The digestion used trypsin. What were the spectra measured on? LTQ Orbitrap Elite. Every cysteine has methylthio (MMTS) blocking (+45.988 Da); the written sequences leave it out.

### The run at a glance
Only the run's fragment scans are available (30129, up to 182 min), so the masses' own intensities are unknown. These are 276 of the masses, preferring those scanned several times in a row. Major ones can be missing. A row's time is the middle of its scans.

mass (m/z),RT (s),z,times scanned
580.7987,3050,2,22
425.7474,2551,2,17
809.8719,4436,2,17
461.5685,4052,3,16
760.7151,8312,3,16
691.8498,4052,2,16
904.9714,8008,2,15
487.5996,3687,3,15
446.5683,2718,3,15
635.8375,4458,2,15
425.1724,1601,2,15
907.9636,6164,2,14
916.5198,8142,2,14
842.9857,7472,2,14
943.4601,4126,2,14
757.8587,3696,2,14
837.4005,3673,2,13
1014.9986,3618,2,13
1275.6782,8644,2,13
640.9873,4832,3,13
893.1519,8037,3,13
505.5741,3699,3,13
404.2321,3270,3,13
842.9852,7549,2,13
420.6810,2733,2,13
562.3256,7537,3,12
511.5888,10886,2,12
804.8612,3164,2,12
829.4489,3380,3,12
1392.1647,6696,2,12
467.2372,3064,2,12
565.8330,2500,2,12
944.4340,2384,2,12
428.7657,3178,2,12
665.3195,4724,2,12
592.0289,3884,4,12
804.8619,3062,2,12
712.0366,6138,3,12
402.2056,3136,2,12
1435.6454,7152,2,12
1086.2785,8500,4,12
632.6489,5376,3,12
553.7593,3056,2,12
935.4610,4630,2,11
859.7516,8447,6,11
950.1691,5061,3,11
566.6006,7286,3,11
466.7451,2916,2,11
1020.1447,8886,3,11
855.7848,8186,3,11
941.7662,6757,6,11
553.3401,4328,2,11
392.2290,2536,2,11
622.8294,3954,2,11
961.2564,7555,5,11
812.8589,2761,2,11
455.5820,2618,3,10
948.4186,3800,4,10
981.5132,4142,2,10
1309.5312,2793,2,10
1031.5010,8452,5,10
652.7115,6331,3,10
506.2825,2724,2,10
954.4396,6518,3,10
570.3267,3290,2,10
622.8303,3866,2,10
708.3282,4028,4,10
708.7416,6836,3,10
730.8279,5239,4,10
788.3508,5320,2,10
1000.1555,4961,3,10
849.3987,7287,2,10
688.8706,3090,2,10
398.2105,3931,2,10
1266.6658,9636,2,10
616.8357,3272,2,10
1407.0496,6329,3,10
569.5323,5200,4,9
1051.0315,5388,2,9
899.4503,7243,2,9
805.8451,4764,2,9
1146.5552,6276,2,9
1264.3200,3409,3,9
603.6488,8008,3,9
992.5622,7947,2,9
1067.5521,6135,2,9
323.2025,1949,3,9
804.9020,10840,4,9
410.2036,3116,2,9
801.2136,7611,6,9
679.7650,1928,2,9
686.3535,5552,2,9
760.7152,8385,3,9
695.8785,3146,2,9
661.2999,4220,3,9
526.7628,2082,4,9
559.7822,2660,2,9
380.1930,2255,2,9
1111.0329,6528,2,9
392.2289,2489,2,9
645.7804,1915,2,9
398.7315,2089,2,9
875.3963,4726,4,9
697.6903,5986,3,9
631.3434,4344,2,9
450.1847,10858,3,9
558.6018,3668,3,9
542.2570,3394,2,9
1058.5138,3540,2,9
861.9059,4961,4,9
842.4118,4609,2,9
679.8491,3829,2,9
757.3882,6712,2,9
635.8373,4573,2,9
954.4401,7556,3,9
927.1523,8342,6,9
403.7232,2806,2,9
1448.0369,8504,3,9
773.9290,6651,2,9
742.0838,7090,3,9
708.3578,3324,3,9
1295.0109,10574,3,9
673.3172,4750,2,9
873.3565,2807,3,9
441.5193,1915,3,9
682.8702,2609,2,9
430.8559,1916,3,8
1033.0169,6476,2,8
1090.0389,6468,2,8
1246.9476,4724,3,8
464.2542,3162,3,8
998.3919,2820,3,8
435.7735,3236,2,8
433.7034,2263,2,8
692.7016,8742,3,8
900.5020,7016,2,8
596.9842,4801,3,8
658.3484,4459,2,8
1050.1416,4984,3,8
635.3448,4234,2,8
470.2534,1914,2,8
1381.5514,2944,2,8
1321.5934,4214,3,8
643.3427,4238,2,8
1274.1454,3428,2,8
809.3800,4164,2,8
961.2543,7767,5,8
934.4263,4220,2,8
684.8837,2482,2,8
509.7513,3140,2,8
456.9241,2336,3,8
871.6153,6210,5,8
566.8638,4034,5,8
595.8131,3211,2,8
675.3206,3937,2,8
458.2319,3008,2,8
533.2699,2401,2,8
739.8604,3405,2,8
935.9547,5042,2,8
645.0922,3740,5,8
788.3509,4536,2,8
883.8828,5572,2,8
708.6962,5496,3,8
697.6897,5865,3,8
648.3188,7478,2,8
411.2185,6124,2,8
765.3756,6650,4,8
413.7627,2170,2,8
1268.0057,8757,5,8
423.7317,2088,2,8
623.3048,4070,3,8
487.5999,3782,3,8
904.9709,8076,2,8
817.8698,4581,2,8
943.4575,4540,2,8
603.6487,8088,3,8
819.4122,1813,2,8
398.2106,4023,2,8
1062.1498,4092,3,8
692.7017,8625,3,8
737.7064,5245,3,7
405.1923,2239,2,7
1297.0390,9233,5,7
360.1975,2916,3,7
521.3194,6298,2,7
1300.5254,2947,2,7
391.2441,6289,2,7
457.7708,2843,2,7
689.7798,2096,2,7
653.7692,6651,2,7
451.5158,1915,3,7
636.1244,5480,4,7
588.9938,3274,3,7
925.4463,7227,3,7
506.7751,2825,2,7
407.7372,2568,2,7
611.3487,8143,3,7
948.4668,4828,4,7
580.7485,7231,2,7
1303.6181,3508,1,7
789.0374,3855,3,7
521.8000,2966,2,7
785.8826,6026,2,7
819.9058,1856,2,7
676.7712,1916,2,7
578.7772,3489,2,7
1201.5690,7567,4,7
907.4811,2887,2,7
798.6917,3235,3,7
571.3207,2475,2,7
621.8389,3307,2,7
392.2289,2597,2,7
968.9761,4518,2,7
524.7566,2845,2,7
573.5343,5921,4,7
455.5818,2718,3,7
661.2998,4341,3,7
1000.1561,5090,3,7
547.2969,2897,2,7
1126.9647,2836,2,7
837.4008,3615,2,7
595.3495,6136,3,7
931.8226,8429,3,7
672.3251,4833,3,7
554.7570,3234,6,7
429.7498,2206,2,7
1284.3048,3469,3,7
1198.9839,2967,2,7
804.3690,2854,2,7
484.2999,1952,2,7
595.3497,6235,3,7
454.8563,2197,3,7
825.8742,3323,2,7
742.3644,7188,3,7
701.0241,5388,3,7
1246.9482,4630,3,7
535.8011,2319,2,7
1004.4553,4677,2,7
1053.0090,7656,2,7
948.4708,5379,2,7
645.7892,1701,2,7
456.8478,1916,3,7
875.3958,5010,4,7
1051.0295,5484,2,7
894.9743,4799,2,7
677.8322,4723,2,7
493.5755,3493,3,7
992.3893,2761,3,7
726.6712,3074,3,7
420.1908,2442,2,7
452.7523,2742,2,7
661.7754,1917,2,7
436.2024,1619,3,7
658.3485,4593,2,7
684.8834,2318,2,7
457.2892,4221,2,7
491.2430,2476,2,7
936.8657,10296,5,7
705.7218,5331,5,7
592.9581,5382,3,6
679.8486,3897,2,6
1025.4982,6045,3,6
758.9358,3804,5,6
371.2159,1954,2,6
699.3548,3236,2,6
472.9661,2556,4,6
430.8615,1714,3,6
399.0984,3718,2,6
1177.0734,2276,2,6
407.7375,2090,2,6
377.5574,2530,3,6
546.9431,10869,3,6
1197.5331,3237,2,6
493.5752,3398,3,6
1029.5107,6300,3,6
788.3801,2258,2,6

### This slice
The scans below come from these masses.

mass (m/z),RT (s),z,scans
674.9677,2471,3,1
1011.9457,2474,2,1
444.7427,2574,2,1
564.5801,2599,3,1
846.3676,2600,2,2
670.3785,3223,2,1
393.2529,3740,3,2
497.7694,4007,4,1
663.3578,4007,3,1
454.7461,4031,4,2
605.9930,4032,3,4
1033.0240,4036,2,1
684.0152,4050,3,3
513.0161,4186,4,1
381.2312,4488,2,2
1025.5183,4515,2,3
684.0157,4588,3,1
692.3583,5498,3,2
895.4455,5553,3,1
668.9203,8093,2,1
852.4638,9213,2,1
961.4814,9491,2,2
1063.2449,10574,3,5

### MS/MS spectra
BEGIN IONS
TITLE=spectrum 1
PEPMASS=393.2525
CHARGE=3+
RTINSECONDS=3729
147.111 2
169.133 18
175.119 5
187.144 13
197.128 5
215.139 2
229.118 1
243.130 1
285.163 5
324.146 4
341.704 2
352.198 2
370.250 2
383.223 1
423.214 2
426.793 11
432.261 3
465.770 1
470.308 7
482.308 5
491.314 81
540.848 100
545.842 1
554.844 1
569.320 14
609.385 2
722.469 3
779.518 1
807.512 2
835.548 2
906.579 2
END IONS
ID: PVELLRPVVR, 99%
Labelled peaks:
175.119 y1 +R
470.308 y4 +PVV
370.250 y6 2+ +LR
426.793 y7 2+ +L
491.314 y8 2+ +E
540.848 y9 2+ +V
197.128 b2 +PV
609.385 y5-NH3
722.469 y6-NH3
835.548 y7-NH3
482.308 y8-H2O 2+
169.133 a2
229.118 int(VE)

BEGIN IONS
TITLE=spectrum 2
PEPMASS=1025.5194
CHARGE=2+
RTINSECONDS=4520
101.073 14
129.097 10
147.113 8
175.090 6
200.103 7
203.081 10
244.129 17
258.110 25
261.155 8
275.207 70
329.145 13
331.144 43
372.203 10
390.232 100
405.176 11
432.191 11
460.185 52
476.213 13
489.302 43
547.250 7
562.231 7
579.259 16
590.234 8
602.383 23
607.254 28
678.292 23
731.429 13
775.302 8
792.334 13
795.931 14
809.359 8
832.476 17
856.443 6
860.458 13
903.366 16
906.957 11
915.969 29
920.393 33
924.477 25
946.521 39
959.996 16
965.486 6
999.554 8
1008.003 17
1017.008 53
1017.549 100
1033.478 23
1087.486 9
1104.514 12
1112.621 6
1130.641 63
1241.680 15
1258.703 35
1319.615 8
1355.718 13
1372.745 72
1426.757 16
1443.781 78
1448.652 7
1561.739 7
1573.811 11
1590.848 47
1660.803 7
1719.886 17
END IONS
ID: MAQEFANQLANTEIVN(+0.98)KK, 99%
Labelled peaks:
147.113 y1 +K
275.207 y2 +K
390.232 y3 +N(+0.98)
489.302 y4 +V
602.383 y5 +I
731.429 y6 +E
832.476 y7 +T
946.521 y8 +N
1017.549 y9 +A
1130.641 y10 +L
1258.703 y11 +Q
1372.745 y12 +N
1443.781 y13 +A
1590.848 y14 +F
795.931 y14 2+
1719.886 y15 +E
860.458 y15 2+
924.477 y16 2+ +Q
959.996 y17 2+ +A
331.144 b3 +MAQ
460.185 b4 +E
607.254 b5 +F
678.292 b6 +A
792.334 b7 +N
920.393 b8 +Q
1033.478 b9 +L
1104.514 b10 +A
1319.615 b12 +NT
1448.652 b13 +E
1561.739 b14 +I
1660.803 b15 +V
999.554 y9-H2O
1112.621 y10-H2O
1241.680 y11-NH3
1355.718 y12-NH3
1426.757 y13-NH3
1573.811 y14-NH3
915.969 y16-NH3 2+
590.234 b5-NH3
775.302 b7-NH3
903.366 b8-NH3
1087.486 b10-NH3
175.090 a2
432.191 a4
579.259 a5
1017.008 prec-NH3 2+
200.103 int(AQ)
244.129 int(N(+0.98)K)
258.110 int(QE)
329.145 int(AQE)
405.176 int(QEF)
476.213 int(AQEF)

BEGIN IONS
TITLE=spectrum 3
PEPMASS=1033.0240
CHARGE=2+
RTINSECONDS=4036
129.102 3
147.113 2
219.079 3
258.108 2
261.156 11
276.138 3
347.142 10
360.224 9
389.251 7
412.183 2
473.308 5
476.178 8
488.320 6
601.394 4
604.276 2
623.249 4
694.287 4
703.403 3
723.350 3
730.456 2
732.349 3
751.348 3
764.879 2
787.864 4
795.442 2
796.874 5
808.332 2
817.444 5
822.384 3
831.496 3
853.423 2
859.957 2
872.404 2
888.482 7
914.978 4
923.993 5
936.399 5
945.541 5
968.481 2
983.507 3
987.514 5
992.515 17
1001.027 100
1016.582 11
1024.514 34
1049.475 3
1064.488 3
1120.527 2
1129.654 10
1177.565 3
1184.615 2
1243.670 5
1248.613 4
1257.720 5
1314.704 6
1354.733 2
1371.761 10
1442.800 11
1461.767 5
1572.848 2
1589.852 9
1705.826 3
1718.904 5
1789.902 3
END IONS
ID: M(+15.99)AQEFANQLANTEIVNKK, 98%
Labelled peaks:
147.113 y1 +K
389.251 y3 +NK
488.320 y4 +V
601.394 y5 +I
730.456 y6 +E
831.496 y7 +T
945.541 y8 +N
1016.582 y9 +A
1129.654 y10 +L
1257.720 y11 +Q
1371.761 y12 +N
1442.800 y13 +A
1589.852 y14 +F
795.442 y14 2+
1718.904 y15 +E
859.957 y15 2+
923.993 y16 2+ +Q
219.079 b2 +M(+15.99)A
347.142 b3 +Q
476.178 b4 +E
623.249 b5 +F
694.287 b6 +A
808.332 b7 +N
936.399 b8 +Q
1049.475 b9 +L
1120.527 b10 +A
129.102 y1-H2O
1354.733 y12-NH3
1572.848 y14-NH3
914.978 y16-H2O 2+
412.183 b4-CH4SO
1001.027 prec-CH4SO 2+
1024.514 prec-NH3 2+
258.108 int(QE)

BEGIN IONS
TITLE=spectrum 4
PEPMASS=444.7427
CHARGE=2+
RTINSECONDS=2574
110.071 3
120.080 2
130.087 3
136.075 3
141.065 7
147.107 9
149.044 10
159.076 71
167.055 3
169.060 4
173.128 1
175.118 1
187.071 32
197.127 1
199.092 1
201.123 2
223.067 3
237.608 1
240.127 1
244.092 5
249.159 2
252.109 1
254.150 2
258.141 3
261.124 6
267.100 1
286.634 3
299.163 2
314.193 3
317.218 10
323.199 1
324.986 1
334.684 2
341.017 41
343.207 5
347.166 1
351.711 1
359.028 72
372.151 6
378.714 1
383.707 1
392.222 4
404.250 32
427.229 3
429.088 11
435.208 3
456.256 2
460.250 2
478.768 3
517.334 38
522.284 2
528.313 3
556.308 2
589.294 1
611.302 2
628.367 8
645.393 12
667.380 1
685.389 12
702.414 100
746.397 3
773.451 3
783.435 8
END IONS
ID: DAGQISGLK, 99%
Labelled peaks:
317.218 y3 +GLK
404.250 y4 +S
517.334 y5 +I
645.393 y6 +Q
323.199 y6 2+
702.414 y7 +G
351.711 y7 2+
773.451 y8 +A
187.071 b2 +DA
244.092 b3 +G
372.151 b4 +Q
130.087 y1-NH3
628.367 y6-NH3
314.193 y6-H2O 2+
685.389 y7-NH3
378.714 y8-NH3 2+
169.060 b2-H2O
159.076 a2
173.128 int(IS-CO)
201.123 int(IS)

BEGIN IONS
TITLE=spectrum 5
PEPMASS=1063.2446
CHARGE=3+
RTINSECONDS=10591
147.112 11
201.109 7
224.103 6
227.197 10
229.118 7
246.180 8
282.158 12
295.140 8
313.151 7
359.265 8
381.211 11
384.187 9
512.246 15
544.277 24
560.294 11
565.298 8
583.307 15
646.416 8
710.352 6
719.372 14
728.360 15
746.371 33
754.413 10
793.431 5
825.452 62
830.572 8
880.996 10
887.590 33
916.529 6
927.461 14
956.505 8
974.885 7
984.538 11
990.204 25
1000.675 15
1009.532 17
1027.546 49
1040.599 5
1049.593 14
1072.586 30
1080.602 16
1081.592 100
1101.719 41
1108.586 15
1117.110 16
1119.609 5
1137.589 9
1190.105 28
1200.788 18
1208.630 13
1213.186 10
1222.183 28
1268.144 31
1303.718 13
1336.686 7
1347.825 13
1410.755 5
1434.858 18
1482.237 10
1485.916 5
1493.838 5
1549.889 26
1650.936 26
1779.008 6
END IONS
ID: unknown

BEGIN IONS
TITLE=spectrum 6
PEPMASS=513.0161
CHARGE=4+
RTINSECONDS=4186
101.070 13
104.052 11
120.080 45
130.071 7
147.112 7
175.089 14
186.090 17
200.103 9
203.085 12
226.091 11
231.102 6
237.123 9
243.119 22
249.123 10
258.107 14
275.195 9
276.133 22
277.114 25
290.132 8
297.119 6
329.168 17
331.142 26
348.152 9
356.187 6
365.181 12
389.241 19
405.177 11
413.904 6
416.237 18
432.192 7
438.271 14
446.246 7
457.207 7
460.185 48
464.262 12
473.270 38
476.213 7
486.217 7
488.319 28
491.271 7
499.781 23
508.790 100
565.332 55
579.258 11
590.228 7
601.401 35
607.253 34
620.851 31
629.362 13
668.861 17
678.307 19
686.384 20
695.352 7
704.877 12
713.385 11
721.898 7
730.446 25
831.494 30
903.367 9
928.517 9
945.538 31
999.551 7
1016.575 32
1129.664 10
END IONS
Relative to scan 2, the neutral mass is about 0.99 Da lighter. Shared peaks include that scan's b3, b4, b5 and y1. Shifted by that mass: scan 2's y4 to 488.319, y5 to 601.401, y6 to 730.446, y7 to 831.494, y8 to 945.538.
ID: MAQEFANQLANTEIVNKK, 99%
Labelled peaks:
147.112 y1 +K
488.319 y4 +VNK
601.401 y5 +I
730.446 y6 +E
831.494 y7 +T
945.538 y8 +N
473.270 y8 2+
1016.575 y9 +A
508.790 y9 2+
1129.664 y10 +L
565.332 y10 2+
629.362 y11 2+ +Q
686.384 y12 2+ +N
721.898 y13 2+ +A
203.085 b2 +MA
331.142 b3 +Q
460.185 b4 +E
607.253 b5 +F
928.517 y8-NH3
464.262 y8-H2O 2+
999.551 y9-NH3
499.781 y9-H2O 2+
620.851 y11-NH3 2+
713.385 y13-NH3 2+
590.228 b5-NH3
903.367 b8-NH3
175.089 a2
432.192 a4
579.258 a5
200.103 int(AQ)
258.107 int(QE)
405.177 int(QEF)
476.213 int(AQEF)
101.070 immonium Q
104.052 immonium M
120.080 immonium F

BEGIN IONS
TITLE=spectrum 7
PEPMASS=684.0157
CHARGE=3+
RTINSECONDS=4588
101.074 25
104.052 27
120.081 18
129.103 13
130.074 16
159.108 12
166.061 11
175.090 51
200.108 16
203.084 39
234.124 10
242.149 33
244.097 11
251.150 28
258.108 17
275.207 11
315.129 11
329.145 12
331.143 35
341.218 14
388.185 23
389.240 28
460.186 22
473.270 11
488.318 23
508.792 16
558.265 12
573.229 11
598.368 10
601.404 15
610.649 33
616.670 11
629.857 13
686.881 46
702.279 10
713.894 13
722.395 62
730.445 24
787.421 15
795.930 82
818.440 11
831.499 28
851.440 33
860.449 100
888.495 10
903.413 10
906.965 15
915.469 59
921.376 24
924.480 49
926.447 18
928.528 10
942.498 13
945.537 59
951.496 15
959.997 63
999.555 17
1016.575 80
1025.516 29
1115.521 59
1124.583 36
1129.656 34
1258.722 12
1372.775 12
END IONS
Same neutral mass as scan 2, in a different charge state. A modification may sit on another residue here, which would move the fragments between the two sites. Shared peaks include scan 2's b3, b4, y2, y14 2+, y15 2+, y16 2+ and y17 2+.
ID: MAQEFANQ(+0.98)LANTEIVNKK, 75% / MAQEFAN(+0.98)QLANTEIVNKK, 20%
These differ only in where the modification sits.
Labelled peaks, taking the likeliest candidate:
275.207 y2 +KK
488.318 y4 +VN
601.404 y5 +I
730.445 y6 +E
831.499 y7 +T
945.537 y8 +N
473.270 y8 2+
1016.575 y9 +A
508.792 y9 2+
1129.656 y10 +L
629.857 y11 2+ +Q(+0.98)
686.881 y12 2+ +N
722.395 y13 2+ +A
795.930 y14 2+ +F
860.449 y15 2+ +E
924.480 y16 2+ +Q
959.997 y17 2+ +A
203.084 b2 +MA
331.143 b3 +Q
460.186 b4 +E
921.376 b8
129.103 y1-H2O
999.555 y9-NH3
787.421 y14-NH3 2+
851.440 y15-H2O 2+
915.469 y16-H2O 2+
951.496 y17-NH3 2+
175.090 a2
1025.516 prec 2+
258.108 int(QE)
315.129 int(ANQ(+0.98))
329.145 int(AQE)
104.052 immonium M
120.081 immonium F

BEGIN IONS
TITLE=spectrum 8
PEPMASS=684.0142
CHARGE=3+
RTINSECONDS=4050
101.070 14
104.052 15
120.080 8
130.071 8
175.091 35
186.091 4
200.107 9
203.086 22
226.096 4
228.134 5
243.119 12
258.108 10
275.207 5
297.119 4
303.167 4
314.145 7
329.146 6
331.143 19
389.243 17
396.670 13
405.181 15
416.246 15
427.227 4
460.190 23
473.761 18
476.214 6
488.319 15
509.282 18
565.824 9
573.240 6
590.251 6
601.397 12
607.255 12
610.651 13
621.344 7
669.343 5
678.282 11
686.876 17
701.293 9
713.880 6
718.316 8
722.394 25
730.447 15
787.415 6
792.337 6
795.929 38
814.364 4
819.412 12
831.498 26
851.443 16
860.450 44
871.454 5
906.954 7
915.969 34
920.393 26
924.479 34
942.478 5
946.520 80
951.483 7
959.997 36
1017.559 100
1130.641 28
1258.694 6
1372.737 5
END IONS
The same neutral mass as scan 2, in a different charge state, but 8 min earlier. A modification may sit on another residue here, which would move the fragments between the two sites. Shared peaks include scan 2's y9, y10, y11, y12, y14 2+, y15 2+, y16 2+ and y17 2+.
ID: MAQEFANQLAN(+0.98)TEIVNKK, 99%
Labelled peaks:
275.207 y2 +KK
488.319 y4 +VN
730.447 y6 +EI
831.498 y7 +T
416.246 y7 2+
946.520 y8 +N(+0.98)
473.761 y8 2+
1017.559 y9 +A
509.282 y9 2+
1130.641 y10 +L
565.824 y10 2+
1258.694 y11 +Q
1372.737 y12 +N
686.876 y12 2+
722.394 y13 2+ +A
795.929 y14 2+ +F
860.450 y15 2+ +E
924.479 y16 2+ +Q
959.997 y17 2+ +A
203.086 b2 +MA
331.143 b3 +Q
460.190 b4 +E
607.255 b5 +F
792.337 b7 +AN
920.393 b8 +Q
621.344 y11-NH3 2+
713.880 y13-NH3 2+
787.415 y14-NH3 2+
851.443 y15-H2O 2+
915.969 y16-NH3 2+
951.483 y17-NH3 2+
175.091 a2
258.108 int(QE)
314.145 int(ANQ)
329.146 int(AQE)
427.227 int(ANQL)
476.214 int(AQEF)
101.070 immonium Q
104.052 immonium M
120.080 immonium F

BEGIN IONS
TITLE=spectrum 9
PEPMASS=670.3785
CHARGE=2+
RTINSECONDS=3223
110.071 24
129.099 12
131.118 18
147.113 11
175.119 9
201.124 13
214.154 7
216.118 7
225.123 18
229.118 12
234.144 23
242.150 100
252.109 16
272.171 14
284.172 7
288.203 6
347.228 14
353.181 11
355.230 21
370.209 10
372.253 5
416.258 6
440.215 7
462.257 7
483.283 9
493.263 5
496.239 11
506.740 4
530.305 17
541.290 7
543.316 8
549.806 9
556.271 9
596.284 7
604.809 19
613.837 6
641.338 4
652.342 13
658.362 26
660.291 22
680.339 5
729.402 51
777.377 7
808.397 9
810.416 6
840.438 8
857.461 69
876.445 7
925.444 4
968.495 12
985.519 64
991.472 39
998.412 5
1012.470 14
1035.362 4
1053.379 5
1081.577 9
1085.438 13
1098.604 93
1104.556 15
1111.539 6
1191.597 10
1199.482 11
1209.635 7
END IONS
ID: LQLQQAQNQLR, 99%
Labelled peaks:
175.119 y1 +R
288.203 y2 +L
416.258 y3 +Q
530.305 y4 +N
658.362 y5 +Q
729.402 y6 +A
857.461 y7 +Q
985.519 y8 +Q
493.263 y8 2+
1098.604 y9 +L
549.806 y9 2+
613.837 y10 2+ +Q
242.150 b2 +LQ
355.230 b3 +L
641.338 y5-NH3
840.438 y7-NH3
968.495 y8-NH3
1081.577 y9-NH3
541.290 y9-NH3 2+
1209.635 y10-NH3
225.123 b2-NH3
214.154 a2
370.209 int(QLQ)

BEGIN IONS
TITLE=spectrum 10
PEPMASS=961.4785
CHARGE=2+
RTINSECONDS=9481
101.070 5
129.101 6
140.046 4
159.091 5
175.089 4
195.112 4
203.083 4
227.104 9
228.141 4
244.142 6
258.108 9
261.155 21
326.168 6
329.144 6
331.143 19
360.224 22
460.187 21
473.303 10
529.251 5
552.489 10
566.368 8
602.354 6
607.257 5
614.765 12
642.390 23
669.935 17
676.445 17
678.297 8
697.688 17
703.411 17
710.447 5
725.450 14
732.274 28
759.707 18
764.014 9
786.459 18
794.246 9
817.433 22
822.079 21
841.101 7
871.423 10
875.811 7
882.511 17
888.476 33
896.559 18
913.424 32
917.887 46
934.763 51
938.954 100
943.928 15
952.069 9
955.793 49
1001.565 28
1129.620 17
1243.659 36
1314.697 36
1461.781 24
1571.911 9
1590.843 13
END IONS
ID: no peptide assigned

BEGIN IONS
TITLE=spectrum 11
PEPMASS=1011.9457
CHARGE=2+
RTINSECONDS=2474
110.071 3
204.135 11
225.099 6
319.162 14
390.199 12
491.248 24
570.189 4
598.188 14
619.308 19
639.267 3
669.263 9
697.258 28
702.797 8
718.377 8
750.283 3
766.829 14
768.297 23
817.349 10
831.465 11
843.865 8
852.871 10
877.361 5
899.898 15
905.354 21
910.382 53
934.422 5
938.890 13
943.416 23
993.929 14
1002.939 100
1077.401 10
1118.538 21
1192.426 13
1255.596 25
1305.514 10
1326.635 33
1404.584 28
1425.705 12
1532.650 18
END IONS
ID: HSCSHVAHGDDLVQTADGK, 99%
Labelled peaks:
204.135 y2 +GK
319.162 y3 +D
390.199 y4 +A
491.248 y5 +T
619.308 y6 +Q
718.377 y7 +V
831.465 y8 +L
1118.538 y11 +GDD
1255.596 y12 +H
1326.635 y13 +A
1425.705 y14 +V
899.898 y17 2+ +CSH
943.416 y18 2+ +S
225.099 b2 +HS
598.188 b5 +CSH
697.258 b6 +V
768.297 b7 +A
905.354 b8 +H
1077.401 b10 +GD
1192.426 b11 +D
1305.514 b12 +L
1404.584 b13 +V
702.797 b13 2+
1532.650 b14 +Q
766.829 b14 2+
817.349 b15 2+ +T
852.871 b16 2+ +A
910.382 b17 2+ +D
938.890 b18 2+ +G
750.283 b7-H2O
843.865 b16-H2O 2+
669.263 a6
877.361 a8
1002.939 prec-H2O 2+
110.071 immonium H

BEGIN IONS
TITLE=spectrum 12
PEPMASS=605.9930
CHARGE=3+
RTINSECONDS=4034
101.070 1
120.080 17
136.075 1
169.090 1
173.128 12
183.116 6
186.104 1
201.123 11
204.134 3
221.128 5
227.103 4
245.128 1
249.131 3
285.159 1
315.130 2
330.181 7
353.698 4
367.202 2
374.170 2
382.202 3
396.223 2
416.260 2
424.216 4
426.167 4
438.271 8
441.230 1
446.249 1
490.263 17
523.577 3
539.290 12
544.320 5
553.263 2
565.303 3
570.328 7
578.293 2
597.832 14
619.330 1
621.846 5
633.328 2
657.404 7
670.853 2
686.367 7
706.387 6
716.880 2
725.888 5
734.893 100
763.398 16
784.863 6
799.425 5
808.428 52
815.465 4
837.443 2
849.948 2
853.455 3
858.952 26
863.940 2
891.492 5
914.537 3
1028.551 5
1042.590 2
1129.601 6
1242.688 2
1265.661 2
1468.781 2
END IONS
ID: VTFPEITHKPIEGYGK, 99%
Labelled peaks:
204.134 y2 +GK
424.216 y4 +GY
553.263 y5 +E
763.398 y7 +PI
382.202 y7 2+
891.492 y8 +K
446.249 y8 2+
1028.551 y9 +H
1129.601 y10 +T
565.303 y10 2+
1242.688 y11 +I
621.846 y11 2+
686.367 y12 2+ +E
1468.781 y13 +P
734.893 y13 2+
490.263 y13 3+
808.428 y14 2+ +F
539.290 y14 3+
858.952 y15 2+ +T
201.123 b2 +VT
725.888 y13-H2O 2+
799.425 y14-H2O 2+
849.948 y15-H2O 2+
330.181 b3-H2O
716.880 b13-NH3 2+
173.128 a2
227.103 int(PE)
245.128 int(FP)
374.170 int(FPE)
578.293 int(PEITH)
706.387 int(PEITHK)
120.080 immonium F
136.075 immonium Y

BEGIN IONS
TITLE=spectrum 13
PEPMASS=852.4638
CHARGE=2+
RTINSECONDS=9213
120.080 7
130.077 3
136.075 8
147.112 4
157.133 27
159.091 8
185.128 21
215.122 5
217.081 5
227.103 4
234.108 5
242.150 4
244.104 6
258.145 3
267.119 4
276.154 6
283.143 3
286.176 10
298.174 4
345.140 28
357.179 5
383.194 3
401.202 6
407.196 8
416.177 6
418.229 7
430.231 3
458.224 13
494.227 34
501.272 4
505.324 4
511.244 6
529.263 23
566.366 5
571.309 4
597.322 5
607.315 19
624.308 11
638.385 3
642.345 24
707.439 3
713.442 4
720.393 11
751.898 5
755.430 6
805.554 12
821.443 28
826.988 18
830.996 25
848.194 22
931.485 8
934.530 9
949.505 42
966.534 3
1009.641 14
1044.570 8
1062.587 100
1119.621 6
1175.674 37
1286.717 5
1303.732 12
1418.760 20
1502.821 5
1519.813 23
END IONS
ID: QLESAILSSKQDGLSK, 75%
Labelled peaks:
147.112 y1 +K
949.505 y9
1062.587 y10 +L
1175.674 y11 +I
242.150 b2 +QL
458.224 b4 +ES
529.263 b5 +A
642.345 b6 +I
755.430 b7 +L
501.272 y5-H2O
931.485 y9-H2O
1044.570 y10-H2O
511.244 b5-H2O
430.231 a4
258.145 int(GLS)
401.202 int(LESA)

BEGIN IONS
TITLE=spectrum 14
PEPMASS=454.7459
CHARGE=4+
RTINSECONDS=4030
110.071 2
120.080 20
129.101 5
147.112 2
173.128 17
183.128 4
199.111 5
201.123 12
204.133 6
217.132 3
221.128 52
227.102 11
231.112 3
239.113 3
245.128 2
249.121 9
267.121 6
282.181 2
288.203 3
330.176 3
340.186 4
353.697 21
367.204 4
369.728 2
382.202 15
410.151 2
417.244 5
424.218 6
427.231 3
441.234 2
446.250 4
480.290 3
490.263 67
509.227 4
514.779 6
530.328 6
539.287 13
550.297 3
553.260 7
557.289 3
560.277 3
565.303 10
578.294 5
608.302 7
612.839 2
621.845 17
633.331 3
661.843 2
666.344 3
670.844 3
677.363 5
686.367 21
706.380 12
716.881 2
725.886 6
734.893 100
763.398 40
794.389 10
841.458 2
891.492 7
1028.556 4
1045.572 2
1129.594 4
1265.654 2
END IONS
The same neutral mass as scan 12, at another charge and at about the same time. Recurring here: that scan's y9, y10, y10 2+, y11 2+, y12 2+, y13 2+, y13 3+ and y14 3+.
ID: VTFPEITHKPIEGYGK, 99%
Labelled peaks:
147.112 y1 +K
204.133 y2 +G
424.218 y4 +GY
553.260 y5 +E
666.344 y6 +I
763.398 y7 +P
382.202 y7 2+
891.492 y8 +K
446.250 y8 2+
1028.556 y9 +H
514.779 y9 2+
1129.594 y10 +T
565.303 y10 2+
621.845 y11 2+ +I
686.367 y12 2+ +E
734.893 y13 2+ +P
490.263 y13 3+
539.287 y14 3+ +F
201.123 b2 +VT
557.289 b15 3+
129.101 y1-H2O
612.839 y11-H2O 2+
677.363 y12-H2O 2+
725.886 y13-H2O 2+
427.231 b4-H2O
716.881 b13-NH3 2+
173.128 a2
217.132 int(FP-CO)
221.128 int(TF-CO)
227.102 int(PE)
231.112 int(TF-H2O)
239.113 int(TH)
245.128 int(FP)
249.121 int(TF)
340.186 int(PEI)
441.234 int(PEIT)
480.290 int(ITHK)
578.294 int(PEITH)
110.071 immonium H
120.080 immonium F

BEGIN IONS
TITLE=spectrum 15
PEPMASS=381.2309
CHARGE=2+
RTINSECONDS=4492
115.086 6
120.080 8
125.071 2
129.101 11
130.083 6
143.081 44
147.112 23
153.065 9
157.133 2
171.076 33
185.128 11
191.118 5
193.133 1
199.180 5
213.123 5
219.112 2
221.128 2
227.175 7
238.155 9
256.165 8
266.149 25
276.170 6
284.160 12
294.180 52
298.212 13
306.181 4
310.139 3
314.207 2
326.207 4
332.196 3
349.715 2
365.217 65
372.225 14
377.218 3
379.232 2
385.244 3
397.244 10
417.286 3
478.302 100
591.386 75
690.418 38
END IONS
ID: not identified

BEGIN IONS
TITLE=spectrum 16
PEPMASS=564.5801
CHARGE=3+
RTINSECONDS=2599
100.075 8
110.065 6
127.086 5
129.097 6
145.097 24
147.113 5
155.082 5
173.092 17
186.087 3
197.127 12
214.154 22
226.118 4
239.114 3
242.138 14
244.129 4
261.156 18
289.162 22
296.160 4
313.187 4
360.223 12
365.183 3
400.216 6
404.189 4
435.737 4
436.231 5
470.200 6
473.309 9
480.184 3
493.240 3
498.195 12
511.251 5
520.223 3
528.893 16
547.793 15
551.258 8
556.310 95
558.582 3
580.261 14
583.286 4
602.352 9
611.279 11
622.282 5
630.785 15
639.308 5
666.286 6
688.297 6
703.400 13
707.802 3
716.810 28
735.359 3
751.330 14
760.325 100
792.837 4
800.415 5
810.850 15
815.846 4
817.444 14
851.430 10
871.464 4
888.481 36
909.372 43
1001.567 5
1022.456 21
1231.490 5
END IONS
ID: ATSGDTHLGGEDFDNR, 99%
Labelled peaks:
289.162 y2 +NR
404.189 y3 +D
551.258 y4 +F
666.286 y5 +D
909.372 y8 +GGE
1022.456 y9 +L
580.261 y10 2+ +H
630.785 y11 2+ +T
688.297 y12 2+ +D
716.810 y13 2+ +G
760.325 y14 2+ +S
810.850 y15 2+ +T
173.092 b2 +AT
707.802 y13-H2O 2+
155.082 b2-H2O
145.097 a2
558.582 prec-H2O 3+
239.114 int(TH)

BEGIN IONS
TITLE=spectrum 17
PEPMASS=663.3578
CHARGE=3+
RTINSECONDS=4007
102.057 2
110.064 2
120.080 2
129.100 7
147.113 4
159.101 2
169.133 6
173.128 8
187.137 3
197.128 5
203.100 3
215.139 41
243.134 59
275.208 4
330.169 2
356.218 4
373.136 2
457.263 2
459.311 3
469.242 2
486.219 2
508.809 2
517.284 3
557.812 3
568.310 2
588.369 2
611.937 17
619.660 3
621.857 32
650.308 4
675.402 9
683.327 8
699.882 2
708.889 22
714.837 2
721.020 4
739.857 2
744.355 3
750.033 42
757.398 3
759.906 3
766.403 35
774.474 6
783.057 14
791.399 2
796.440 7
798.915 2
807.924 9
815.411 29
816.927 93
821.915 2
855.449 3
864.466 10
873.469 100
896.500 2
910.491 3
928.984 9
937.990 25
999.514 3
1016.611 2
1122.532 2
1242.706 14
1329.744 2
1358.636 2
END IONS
ID: LEITDSSPEK(+114.04)VSEALKK, 90%
Labelled peaks:
147.113 y1 +K
275.208 y2 +K
588.369 y5 +EAL
675.402 y6 +S
774.474 y7 +V
1016.611 y8 +K(+114.04)
508.809 y8 2+
1242.706 y10 +PE
621.857 y10 2+
1329.744 y11 +S
708.889 y12 2+ +S
766.403 y13 2+ +D
816.927 y14 2+ +T
873.469 y15 2+ +I
937.990 y16 2+ +E
243.134 b2 +LE
356.218 b3 +I
457.263 b4 +T
699.882 y12-H2O 2+
757.398 y13-H2O 2+
807.924 y14-H2O 2+
864.466 y15-H2O 2+
928.984 y16-H2O 2+
215.139 a2
330.169 int(ITD)
469.242 int(PEK(+114.04))
568.310 int(PEK(+114.04)V)

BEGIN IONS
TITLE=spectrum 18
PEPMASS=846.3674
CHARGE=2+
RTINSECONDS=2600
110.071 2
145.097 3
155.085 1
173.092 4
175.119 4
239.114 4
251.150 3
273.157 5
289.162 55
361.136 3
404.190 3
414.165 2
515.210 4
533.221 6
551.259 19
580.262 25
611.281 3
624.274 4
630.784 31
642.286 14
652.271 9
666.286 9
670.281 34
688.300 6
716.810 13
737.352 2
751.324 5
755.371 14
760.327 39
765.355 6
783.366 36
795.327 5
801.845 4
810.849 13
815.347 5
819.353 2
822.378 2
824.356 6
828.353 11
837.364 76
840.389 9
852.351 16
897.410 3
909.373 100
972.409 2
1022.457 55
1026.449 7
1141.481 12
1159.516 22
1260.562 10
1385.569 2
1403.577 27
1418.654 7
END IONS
The same neutral mass as scan 16, at another charge and at about the same time. Shared peaks include that scan's y8, y9, y10 2+, y11 2+, y12 2+, y13 2+, y14 2+ and y15 2+.
ID: ATSGDTHLGGEDFDNR, 99%
Labelled peaks:
175.119 y1 +R
289.162 y2 +N
404.190 y3 +D
551.259 y4 +F
666.286 y5 +D
795.327 y6 +E
852.351 y7 +G
909.373 y8 +G
1022.457 y9 +L
1159.516 y10 +H
580.262 y10 2+
1260.562 y11 +T
630.784 y11 2+
688.300 y12 2+ +D
716.810 y13 2+ +G
760.327 y14 2+ +S
810.849 y15 2+ +T
173.092 b2 +AT
533.221 b6
670.281 b7 +H
783.366 b8 +L
840.389 b9 +G
897.410 b10 +G
1026.449 b11 +E
1141.481 b12 +D
1403.577 b14 +FD
751.324 y14-H2O 2+
801.845 y15-H2O 2+
414.165 b5-H2O
515.210 b6-H2O
652.271 b7-H2O
765.355 b8-H2O
822.378 b9-H2O
1385.569 b14-H2O
145.097 a2
642.286 a7
755.371 a8
837.364 prec-H2O 2+
239.114 int(TH)
251.150 int(HL)
361.136 int(TSGD)
110.071 immonium H

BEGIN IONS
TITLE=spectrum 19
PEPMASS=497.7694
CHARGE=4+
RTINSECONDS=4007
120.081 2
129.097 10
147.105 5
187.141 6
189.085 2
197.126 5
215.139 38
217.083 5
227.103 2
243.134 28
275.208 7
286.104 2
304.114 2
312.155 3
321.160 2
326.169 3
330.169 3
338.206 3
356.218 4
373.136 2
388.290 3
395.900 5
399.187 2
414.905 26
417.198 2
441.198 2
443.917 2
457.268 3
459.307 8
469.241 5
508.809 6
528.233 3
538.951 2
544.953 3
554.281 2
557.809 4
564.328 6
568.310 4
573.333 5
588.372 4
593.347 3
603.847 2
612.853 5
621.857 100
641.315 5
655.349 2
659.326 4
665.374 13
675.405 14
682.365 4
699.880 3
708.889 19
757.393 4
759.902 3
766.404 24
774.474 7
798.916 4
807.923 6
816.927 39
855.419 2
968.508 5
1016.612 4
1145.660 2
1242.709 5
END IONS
Same neutral mass as scan 17, in a different charge state and at about the same time. Recurring here: scan 17's y7, y8, y8 2+, y10, y10 2+, y12 2+, y13 2+ and y14 2+.
ID: LEITDSSPEK(+114.04)VSEALKK, 90%
Labelled peaks:
275.208 y2 +KK
388.290 y3 +L
588.372 y5 +EA
675.405 y6 +S
338.206 y6 2+
774.474 y7 +V
1016.612 y8 +K(+114.04)
508.809 y8 2+
1145.660 y9 +E
573.333 y9 2+
1242.709 y10 +P
621.857 y10 2+
414.905 y10 3+
665.374 y11 2+ +S
443.917 y11 3+
708.889 y12 2+ +S
766.404 y13 2+ +D
816.927 y14 2+ +T
544.953 y14 3+
243.134 b2 +LE
356.218 b3 +I
457.268 b4 +T
659.326 b6 +DS
564.328 y9-H2O 2+
612.853 y10-H2O 2+
699.880 y12-H2O 2+
757.393 y13-H2O 2+
807.923 y14-H2O 2+
554.281 b5-H2O
641.315 b6-H2O
215.139 a2
189.085 int(TD-CO)
217.083 int(TD)
227.103 int(PE)
286.104 int(TDS-H2O)
304.114 int(TDS)
312.155 int(ITD-H2O)
330.169 int(ITD)
417.198 int(ITDS)
469.241 int(PEK(+114.04))
568.310 int(PEK(+114.04)V)

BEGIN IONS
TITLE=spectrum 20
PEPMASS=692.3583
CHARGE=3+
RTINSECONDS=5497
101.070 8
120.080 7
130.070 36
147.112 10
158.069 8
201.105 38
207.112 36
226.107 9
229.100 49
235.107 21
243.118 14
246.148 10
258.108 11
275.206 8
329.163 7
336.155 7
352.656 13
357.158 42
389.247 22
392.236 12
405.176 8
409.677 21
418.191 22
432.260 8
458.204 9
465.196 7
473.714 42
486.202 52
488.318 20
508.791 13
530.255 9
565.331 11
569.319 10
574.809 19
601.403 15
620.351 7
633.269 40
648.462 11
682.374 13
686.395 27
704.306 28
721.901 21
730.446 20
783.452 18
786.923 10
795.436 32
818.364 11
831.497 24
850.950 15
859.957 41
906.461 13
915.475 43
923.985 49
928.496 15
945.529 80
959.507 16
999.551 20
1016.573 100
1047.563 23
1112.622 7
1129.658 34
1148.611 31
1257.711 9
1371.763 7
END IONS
Against scan 6, this peptide measures about 26.02 Da heavier. Recurring here: scan 6's y6, y7, y8, y9, y9 2+, y10, y10 2+ and y13 2+. Moved by the same mass: that scan's b2 to 229.100, b3 to 357.158, b4 to 486.202, b5 to 633.269.
ID: (+26.02)-MAQEFANQLANTEIVNKK, 85%
Labelled peaks:
147.112 y1 +K
275.206 y2 +K
389.247 y3 +N
488.318 y4 +V
601.403 y5 +I
730.446 y6 +E
831.497 y7 +T
945.529 y8 +N
1016.573 y9 +A
508.791 y9 2+
1129.658 y10 +L
565.331 y10 2+
1257.711 y11 +Q
1371.763 y12 +N
721.901 y13 2+ +A
795.436 y14 2+ +F
859.957 y15 2+ +E
923.985 y16 2+ +Q
959.507 y17 2+ +A
229.100 b2 +(+26.02)-MA
357.158 b3 +Q
486.202 b4 +E
633.269 b5 +F
704.306 b6 +A
999.551 y9-NH3
1112.622 y10-NH3
620.351 y11-H2O 2+
786.923 y14-NH3 2+
850.950 y15-H2O 2+
915.475 y16-NH3 2+
130.070 a1
201.105 a2
329.163 a3
458.204 a4
258.108 int(QE)
405.176 int(QEF)
101.070 immonium Q
120.080 immonium F

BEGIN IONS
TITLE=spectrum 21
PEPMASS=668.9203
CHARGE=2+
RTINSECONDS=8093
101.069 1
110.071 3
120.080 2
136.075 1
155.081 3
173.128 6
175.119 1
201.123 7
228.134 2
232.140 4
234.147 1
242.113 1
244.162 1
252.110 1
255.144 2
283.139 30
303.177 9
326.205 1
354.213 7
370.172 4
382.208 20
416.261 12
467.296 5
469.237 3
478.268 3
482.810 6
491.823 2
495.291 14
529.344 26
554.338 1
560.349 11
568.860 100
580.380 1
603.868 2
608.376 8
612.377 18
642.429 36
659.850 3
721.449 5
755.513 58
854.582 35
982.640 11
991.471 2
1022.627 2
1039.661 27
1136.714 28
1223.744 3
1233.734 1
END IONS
ID: ISPGQVLILLAGR, 99%
Labelled peaks:
175.119 y1 +R
232.140 y2 +G
303.177 y3 +A
416.261 y4 +L
529.344 y5 +L
642.429 y6 +I
755.513 y7 +L
854.582 y8 +V
982.640 y9 +Q
491.823 y9 2+
1039.661 y10 +G
1136.714 y11 +P
568.860 y11 2+
1223.744 y12 +S
612.377 y12 2+
201.123 b2 +IS
1022.627 y10-NH3
560.349 y11-NH3 2+
603.868 y12-NH3 2+
173.128 a2
155.081 int(PG)
228.134 int(QV)
242.113 int(SPG)
283.139 int(PGQ)
370.172 int(SPGQ)
382.208 int(PGQV)
495.291 int(PGQVL)
608.376 int(PGQVLI)

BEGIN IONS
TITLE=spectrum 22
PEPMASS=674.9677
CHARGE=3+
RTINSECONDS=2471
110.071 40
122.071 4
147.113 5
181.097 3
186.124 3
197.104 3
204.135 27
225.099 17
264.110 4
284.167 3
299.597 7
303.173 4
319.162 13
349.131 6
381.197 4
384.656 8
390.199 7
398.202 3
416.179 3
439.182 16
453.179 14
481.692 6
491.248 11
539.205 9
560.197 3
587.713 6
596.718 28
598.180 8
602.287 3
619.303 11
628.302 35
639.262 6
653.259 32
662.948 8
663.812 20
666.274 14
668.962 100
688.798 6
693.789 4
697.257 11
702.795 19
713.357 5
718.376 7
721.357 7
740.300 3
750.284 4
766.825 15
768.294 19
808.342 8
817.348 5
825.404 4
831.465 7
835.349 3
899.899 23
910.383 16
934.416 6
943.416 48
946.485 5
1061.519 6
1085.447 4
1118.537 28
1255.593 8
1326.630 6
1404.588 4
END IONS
The same neutral mass as scan 11, at another charge and at about the same time. The peaks in common include that scan's y6, y7, y8, y11, y12, y13, y17 2+ and y18 2+.
ID: HSCSHVAHGDDLVQTADGK, 90%
Labelled peaks:
147.113 y1 +K
204.135 y2 +G
319.162 y3 +D
390.199 y4 +A
491.248 y5 +T
619.303 y6 +Q
718.376 y7 +V
831.465 y8 +L
946.485 y9 +D
1061.519 y10 +D
1118.537 y11 +G
1255.593 y12 +H
628.302 y12 2+
1326.630 y13 +A
713.357 y14 2+ +V
825.404 y16 2+ +SH
899.899 y17 2+ +C
943.416 y18 2+ +S
225.099 b2 +HS
299.597 b5 2+ +CSH
697.257 b6 +V
349.131 b6 2+
768.294 b7 +A
384.656 b7 2+
453.179 b8 2+ +H
481.692 b9 2+ +G
539.205 b10 2+ +D
596.718 b11 2+ +D
653.259 b12 2+ +L
1404.588 b13 +V
702.795 b13 2+
766.825 b14 2+ +Q
817.348 b15 2+ +T
910.383 b17 2+ +AD
186.124 y2-H2O
602.287 y6-NH3
934.416 y18-H2O 2+
750.284 b7-H2O
587.713 b11-H2O 2+
693.789 b13-H2O 2+
808.342 b15-H2O 2+
197.104 a2
740.300 a7
668.962 prec-H2O 3+
416.179 int(QTAD)
110.071 immonium H

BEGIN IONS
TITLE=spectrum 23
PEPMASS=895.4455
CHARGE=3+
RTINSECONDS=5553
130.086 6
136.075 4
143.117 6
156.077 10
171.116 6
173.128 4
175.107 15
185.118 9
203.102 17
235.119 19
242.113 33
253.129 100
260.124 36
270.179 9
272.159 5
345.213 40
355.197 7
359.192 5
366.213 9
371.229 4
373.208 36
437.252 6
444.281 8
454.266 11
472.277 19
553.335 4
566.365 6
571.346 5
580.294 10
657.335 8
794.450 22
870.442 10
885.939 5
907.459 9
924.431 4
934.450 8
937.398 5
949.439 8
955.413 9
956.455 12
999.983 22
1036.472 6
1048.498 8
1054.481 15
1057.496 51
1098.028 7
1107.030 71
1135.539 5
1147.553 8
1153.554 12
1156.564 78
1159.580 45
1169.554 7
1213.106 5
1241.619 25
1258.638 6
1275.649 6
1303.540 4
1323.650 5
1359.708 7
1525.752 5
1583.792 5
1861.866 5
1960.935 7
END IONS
ID: TTGIVVDSGDGVSHTVPIYEGYALPH, 99%
Labelled peaks:
156.077 y1 +H
253.129 y2 +P
366.213 y3 +L
437.252 y4 +A
657.335 y6 +GY
949.439 y8 +YE
1159.580 y10 +PI
580.294 y10 2+
1258.638 y11 +V
1359.708 y12 +T
1583.792 y14 +SH
870.442 y16 2+ +GV
999.983 y19 2+ +SGD
1057.496 y20 2+ +D
1107.030 y21 2+ +V
1156.564 y22 2+ +V
1213.106 y23 2+ +I
1241.619 y24 2+ +G
203.102 b2 +TT
260.124 b3 +G
373.208 b4 +I
472.277 b5 +V
571.346 b6 +V
1525.752 b16
235.119 y2-H2O
1048.498 y20-H2O 2+
1098.028 y21-H2O 2+
1147.553 y22-H2O 2+
242.113 b3-H2O
355.197 b4-H2O
454.266 b5-H2O
553.335 b6-H2O
175.107 a2
345.213 a4
444.281 a5
272.159 int(TGI)
371.229 int(TGIV)
136.075 immonium Y

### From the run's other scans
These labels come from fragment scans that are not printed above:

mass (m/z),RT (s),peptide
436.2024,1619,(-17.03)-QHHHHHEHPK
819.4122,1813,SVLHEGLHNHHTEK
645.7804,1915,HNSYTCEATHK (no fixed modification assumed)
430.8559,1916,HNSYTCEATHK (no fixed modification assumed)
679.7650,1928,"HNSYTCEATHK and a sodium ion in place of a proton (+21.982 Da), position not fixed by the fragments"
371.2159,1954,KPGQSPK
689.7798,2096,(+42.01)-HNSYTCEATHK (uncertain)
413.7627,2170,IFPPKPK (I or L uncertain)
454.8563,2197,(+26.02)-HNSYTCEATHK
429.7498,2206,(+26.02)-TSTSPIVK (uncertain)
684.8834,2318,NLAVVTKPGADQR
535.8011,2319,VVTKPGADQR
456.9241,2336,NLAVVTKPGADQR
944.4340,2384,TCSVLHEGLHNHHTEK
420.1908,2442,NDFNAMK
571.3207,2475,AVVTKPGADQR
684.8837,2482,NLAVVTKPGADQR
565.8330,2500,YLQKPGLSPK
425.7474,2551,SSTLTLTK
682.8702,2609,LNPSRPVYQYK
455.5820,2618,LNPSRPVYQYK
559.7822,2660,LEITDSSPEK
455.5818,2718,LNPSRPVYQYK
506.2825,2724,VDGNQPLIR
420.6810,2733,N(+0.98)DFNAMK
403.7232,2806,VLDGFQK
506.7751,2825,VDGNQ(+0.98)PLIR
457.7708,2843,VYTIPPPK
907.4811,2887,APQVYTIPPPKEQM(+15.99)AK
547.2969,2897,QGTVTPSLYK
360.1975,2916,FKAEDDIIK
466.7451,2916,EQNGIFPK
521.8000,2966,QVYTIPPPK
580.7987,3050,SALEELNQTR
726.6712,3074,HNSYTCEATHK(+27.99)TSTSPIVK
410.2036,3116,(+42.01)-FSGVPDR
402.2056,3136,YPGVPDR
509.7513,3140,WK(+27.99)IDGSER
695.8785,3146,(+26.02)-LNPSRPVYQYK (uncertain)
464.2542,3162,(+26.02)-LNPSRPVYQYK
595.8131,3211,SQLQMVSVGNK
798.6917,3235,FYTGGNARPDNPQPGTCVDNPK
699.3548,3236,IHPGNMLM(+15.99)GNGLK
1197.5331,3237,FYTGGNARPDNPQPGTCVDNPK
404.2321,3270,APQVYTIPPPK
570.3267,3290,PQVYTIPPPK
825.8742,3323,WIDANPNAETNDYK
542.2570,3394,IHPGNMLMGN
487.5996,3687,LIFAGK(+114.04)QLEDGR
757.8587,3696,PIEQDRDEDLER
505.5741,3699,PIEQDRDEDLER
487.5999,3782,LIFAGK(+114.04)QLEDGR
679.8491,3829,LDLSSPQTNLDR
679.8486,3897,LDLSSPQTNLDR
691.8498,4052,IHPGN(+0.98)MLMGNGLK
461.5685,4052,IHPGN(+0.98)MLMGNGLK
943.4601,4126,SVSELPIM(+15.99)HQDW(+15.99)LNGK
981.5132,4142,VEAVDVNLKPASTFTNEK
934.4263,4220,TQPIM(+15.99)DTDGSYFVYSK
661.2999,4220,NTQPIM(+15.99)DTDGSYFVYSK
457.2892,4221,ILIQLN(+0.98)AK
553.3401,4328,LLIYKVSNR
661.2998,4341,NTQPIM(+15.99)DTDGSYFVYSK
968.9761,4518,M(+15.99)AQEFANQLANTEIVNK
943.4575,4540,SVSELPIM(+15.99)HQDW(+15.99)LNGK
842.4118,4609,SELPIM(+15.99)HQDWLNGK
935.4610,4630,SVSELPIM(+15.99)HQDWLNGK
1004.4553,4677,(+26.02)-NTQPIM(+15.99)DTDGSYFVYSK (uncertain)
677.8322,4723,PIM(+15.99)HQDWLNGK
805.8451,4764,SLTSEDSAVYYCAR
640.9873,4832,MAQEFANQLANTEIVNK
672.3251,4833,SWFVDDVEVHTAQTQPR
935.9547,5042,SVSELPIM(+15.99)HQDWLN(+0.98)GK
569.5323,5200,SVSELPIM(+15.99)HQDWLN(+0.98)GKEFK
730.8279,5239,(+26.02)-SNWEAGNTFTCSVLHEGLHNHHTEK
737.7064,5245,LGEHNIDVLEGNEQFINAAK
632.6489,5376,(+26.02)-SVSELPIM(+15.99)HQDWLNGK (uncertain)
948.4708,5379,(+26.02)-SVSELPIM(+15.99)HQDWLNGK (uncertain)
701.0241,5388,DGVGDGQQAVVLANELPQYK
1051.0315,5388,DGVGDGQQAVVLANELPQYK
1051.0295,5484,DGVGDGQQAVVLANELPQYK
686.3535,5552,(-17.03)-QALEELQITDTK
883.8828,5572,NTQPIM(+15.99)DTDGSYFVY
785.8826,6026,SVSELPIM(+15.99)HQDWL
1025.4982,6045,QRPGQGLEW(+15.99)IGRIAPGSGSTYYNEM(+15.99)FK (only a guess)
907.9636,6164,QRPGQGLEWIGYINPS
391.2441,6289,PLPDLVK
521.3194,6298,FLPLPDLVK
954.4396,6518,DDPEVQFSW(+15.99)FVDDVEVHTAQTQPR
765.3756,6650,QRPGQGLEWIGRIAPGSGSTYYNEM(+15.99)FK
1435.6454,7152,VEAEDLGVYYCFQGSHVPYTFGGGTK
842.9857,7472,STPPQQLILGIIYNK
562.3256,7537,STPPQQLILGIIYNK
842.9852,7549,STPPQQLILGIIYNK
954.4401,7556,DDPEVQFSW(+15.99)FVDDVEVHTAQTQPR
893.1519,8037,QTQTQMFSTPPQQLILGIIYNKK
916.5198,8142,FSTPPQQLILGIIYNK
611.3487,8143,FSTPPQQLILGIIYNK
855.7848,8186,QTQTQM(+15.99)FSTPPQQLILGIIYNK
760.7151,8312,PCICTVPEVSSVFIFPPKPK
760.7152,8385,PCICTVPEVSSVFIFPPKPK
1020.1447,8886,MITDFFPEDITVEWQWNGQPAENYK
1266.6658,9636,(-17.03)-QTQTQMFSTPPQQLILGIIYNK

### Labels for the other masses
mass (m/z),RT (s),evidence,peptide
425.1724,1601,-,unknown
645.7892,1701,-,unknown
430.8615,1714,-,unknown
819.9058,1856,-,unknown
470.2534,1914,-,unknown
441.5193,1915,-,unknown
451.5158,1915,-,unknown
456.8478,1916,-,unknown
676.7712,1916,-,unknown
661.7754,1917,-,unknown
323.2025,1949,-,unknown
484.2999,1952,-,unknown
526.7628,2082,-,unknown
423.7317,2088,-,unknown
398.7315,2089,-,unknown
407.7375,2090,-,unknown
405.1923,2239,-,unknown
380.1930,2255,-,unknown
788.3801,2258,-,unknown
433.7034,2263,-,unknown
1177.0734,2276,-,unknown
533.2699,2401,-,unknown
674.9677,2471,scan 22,HSCSHVAHGDDLVQTADGK
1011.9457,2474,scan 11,HSCSHVAHGDDLVQTADGK
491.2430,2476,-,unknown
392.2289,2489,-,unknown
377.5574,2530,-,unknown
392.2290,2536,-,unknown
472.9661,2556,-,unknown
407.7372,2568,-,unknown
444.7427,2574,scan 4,DAGQISGLK
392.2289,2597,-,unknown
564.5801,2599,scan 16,ATSGDTHLGGEDFDNR
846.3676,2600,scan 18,ATSGDTHLGGEDFDNR
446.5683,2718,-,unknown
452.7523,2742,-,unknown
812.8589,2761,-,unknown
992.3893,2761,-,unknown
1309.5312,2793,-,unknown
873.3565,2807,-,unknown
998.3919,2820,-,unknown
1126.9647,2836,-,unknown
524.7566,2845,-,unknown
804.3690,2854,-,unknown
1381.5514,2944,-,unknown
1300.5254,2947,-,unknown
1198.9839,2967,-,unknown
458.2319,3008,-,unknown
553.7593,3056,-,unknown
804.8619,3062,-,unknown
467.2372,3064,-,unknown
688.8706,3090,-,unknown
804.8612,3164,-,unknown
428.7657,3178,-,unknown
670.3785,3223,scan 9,LQLQQAQNQLR
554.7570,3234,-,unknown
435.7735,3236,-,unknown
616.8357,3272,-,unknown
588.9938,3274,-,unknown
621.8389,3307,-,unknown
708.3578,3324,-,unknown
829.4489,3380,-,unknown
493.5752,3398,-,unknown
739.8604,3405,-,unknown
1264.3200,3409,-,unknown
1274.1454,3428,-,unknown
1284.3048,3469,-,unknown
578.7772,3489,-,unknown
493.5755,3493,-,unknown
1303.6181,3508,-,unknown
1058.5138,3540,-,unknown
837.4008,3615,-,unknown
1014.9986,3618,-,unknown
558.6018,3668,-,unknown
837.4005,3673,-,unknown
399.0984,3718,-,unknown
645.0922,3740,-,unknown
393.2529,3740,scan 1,PVELLRPVVR
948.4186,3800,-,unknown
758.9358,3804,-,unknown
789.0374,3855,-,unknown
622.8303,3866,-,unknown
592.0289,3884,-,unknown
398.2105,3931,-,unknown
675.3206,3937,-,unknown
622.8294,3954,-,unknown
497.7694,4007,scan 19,LEITDSSPEK(+114.04)VSEALKK
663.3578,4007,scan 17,LEITDSSPEK(+114.04)VSEALKK
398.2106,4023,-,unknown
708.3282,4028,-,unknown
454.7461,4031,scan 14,VTFPEITHKPIEGYGK
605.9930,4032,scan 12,VTFPEITHKPIEGYGK
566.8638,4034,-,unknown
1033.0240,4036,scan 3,M(+15.99)AQEFANQLANTEIVNKK
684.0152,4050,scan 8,MAQEFANQLAN(+0.98)TEIVNKK
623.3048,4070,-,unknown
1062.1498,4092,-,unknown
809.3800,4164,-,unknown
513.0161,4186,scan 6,MAQEFANQLANTEIVNKK
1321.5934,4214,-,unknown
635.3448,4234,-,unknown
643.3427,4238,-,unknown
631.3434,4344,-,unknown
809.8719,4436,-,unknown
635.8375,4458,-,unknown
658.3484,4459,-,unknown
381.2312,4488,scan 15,unknown
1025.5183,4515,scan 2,MAQEFANQLANTEIVN(+0.98)KK
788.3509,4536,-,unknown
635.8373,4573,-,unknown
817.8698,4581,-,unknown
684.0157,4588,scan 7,MAQEFANQ(+0.98)LANTEIVNKK (site uncertain)
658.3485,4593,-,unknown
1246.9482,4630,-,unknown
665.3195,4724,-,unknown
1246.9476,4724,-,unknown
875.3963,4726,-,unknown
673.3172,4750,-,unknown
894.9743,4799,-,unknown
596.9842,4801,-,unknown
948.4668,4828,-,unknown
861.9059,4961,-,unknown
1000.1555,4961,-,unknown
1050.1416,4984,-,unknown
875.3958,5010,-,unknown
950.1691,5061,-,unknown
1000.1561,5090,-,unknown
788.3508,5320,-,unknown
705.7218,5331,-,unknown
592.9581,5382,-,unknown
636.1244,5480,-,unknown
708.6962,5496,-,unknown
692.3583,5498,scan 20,(+26.02)-MAQEFANQLANTEIVNKK
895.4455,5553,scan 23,TTGIVVDSGDGVSHTVPIYEGYALPH
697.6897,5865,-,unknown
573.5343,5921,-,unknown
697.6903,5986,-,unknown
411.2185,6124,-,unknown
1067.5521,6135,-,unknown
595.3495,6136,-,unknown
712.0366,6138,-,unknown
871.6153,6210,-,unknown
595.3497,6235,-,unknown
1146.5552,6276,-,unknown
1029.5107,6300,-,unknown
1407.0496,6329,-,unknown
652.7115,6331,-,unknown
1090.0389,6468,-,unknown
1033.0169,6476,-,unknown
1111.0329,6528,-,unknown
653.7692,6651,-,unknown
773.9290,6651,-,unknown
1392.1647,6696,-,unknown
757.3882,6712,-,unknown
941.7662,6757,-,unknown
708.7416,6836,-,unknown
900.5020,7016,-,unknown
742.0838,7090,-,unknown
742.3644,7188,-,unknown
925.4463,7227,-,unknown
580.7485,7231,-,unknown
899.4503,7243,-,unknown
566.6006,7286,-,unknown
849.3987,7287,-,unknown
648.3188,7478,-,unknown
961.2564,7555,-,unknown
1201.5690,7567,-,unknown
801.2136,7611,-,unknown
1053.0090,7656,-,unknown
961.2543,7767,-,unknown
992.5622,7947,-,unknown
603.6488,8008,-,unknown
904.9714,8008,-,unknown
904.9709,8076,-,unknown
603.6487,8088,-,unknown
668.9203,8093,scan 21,ISPGQVLILLAGR
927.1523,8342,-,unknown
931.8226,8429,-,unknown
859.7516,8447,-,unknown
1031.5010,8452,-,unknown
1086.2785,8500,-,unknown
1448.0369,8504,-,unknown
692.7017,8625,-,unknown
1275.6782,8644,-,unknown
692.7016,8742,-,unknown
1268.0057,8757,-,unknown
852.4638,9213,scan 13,QLESAILSSKQDGLSK (uncertain)
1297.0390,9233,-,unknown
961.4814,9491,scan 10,unknown
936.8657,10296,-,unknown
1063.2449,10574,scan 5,unknown
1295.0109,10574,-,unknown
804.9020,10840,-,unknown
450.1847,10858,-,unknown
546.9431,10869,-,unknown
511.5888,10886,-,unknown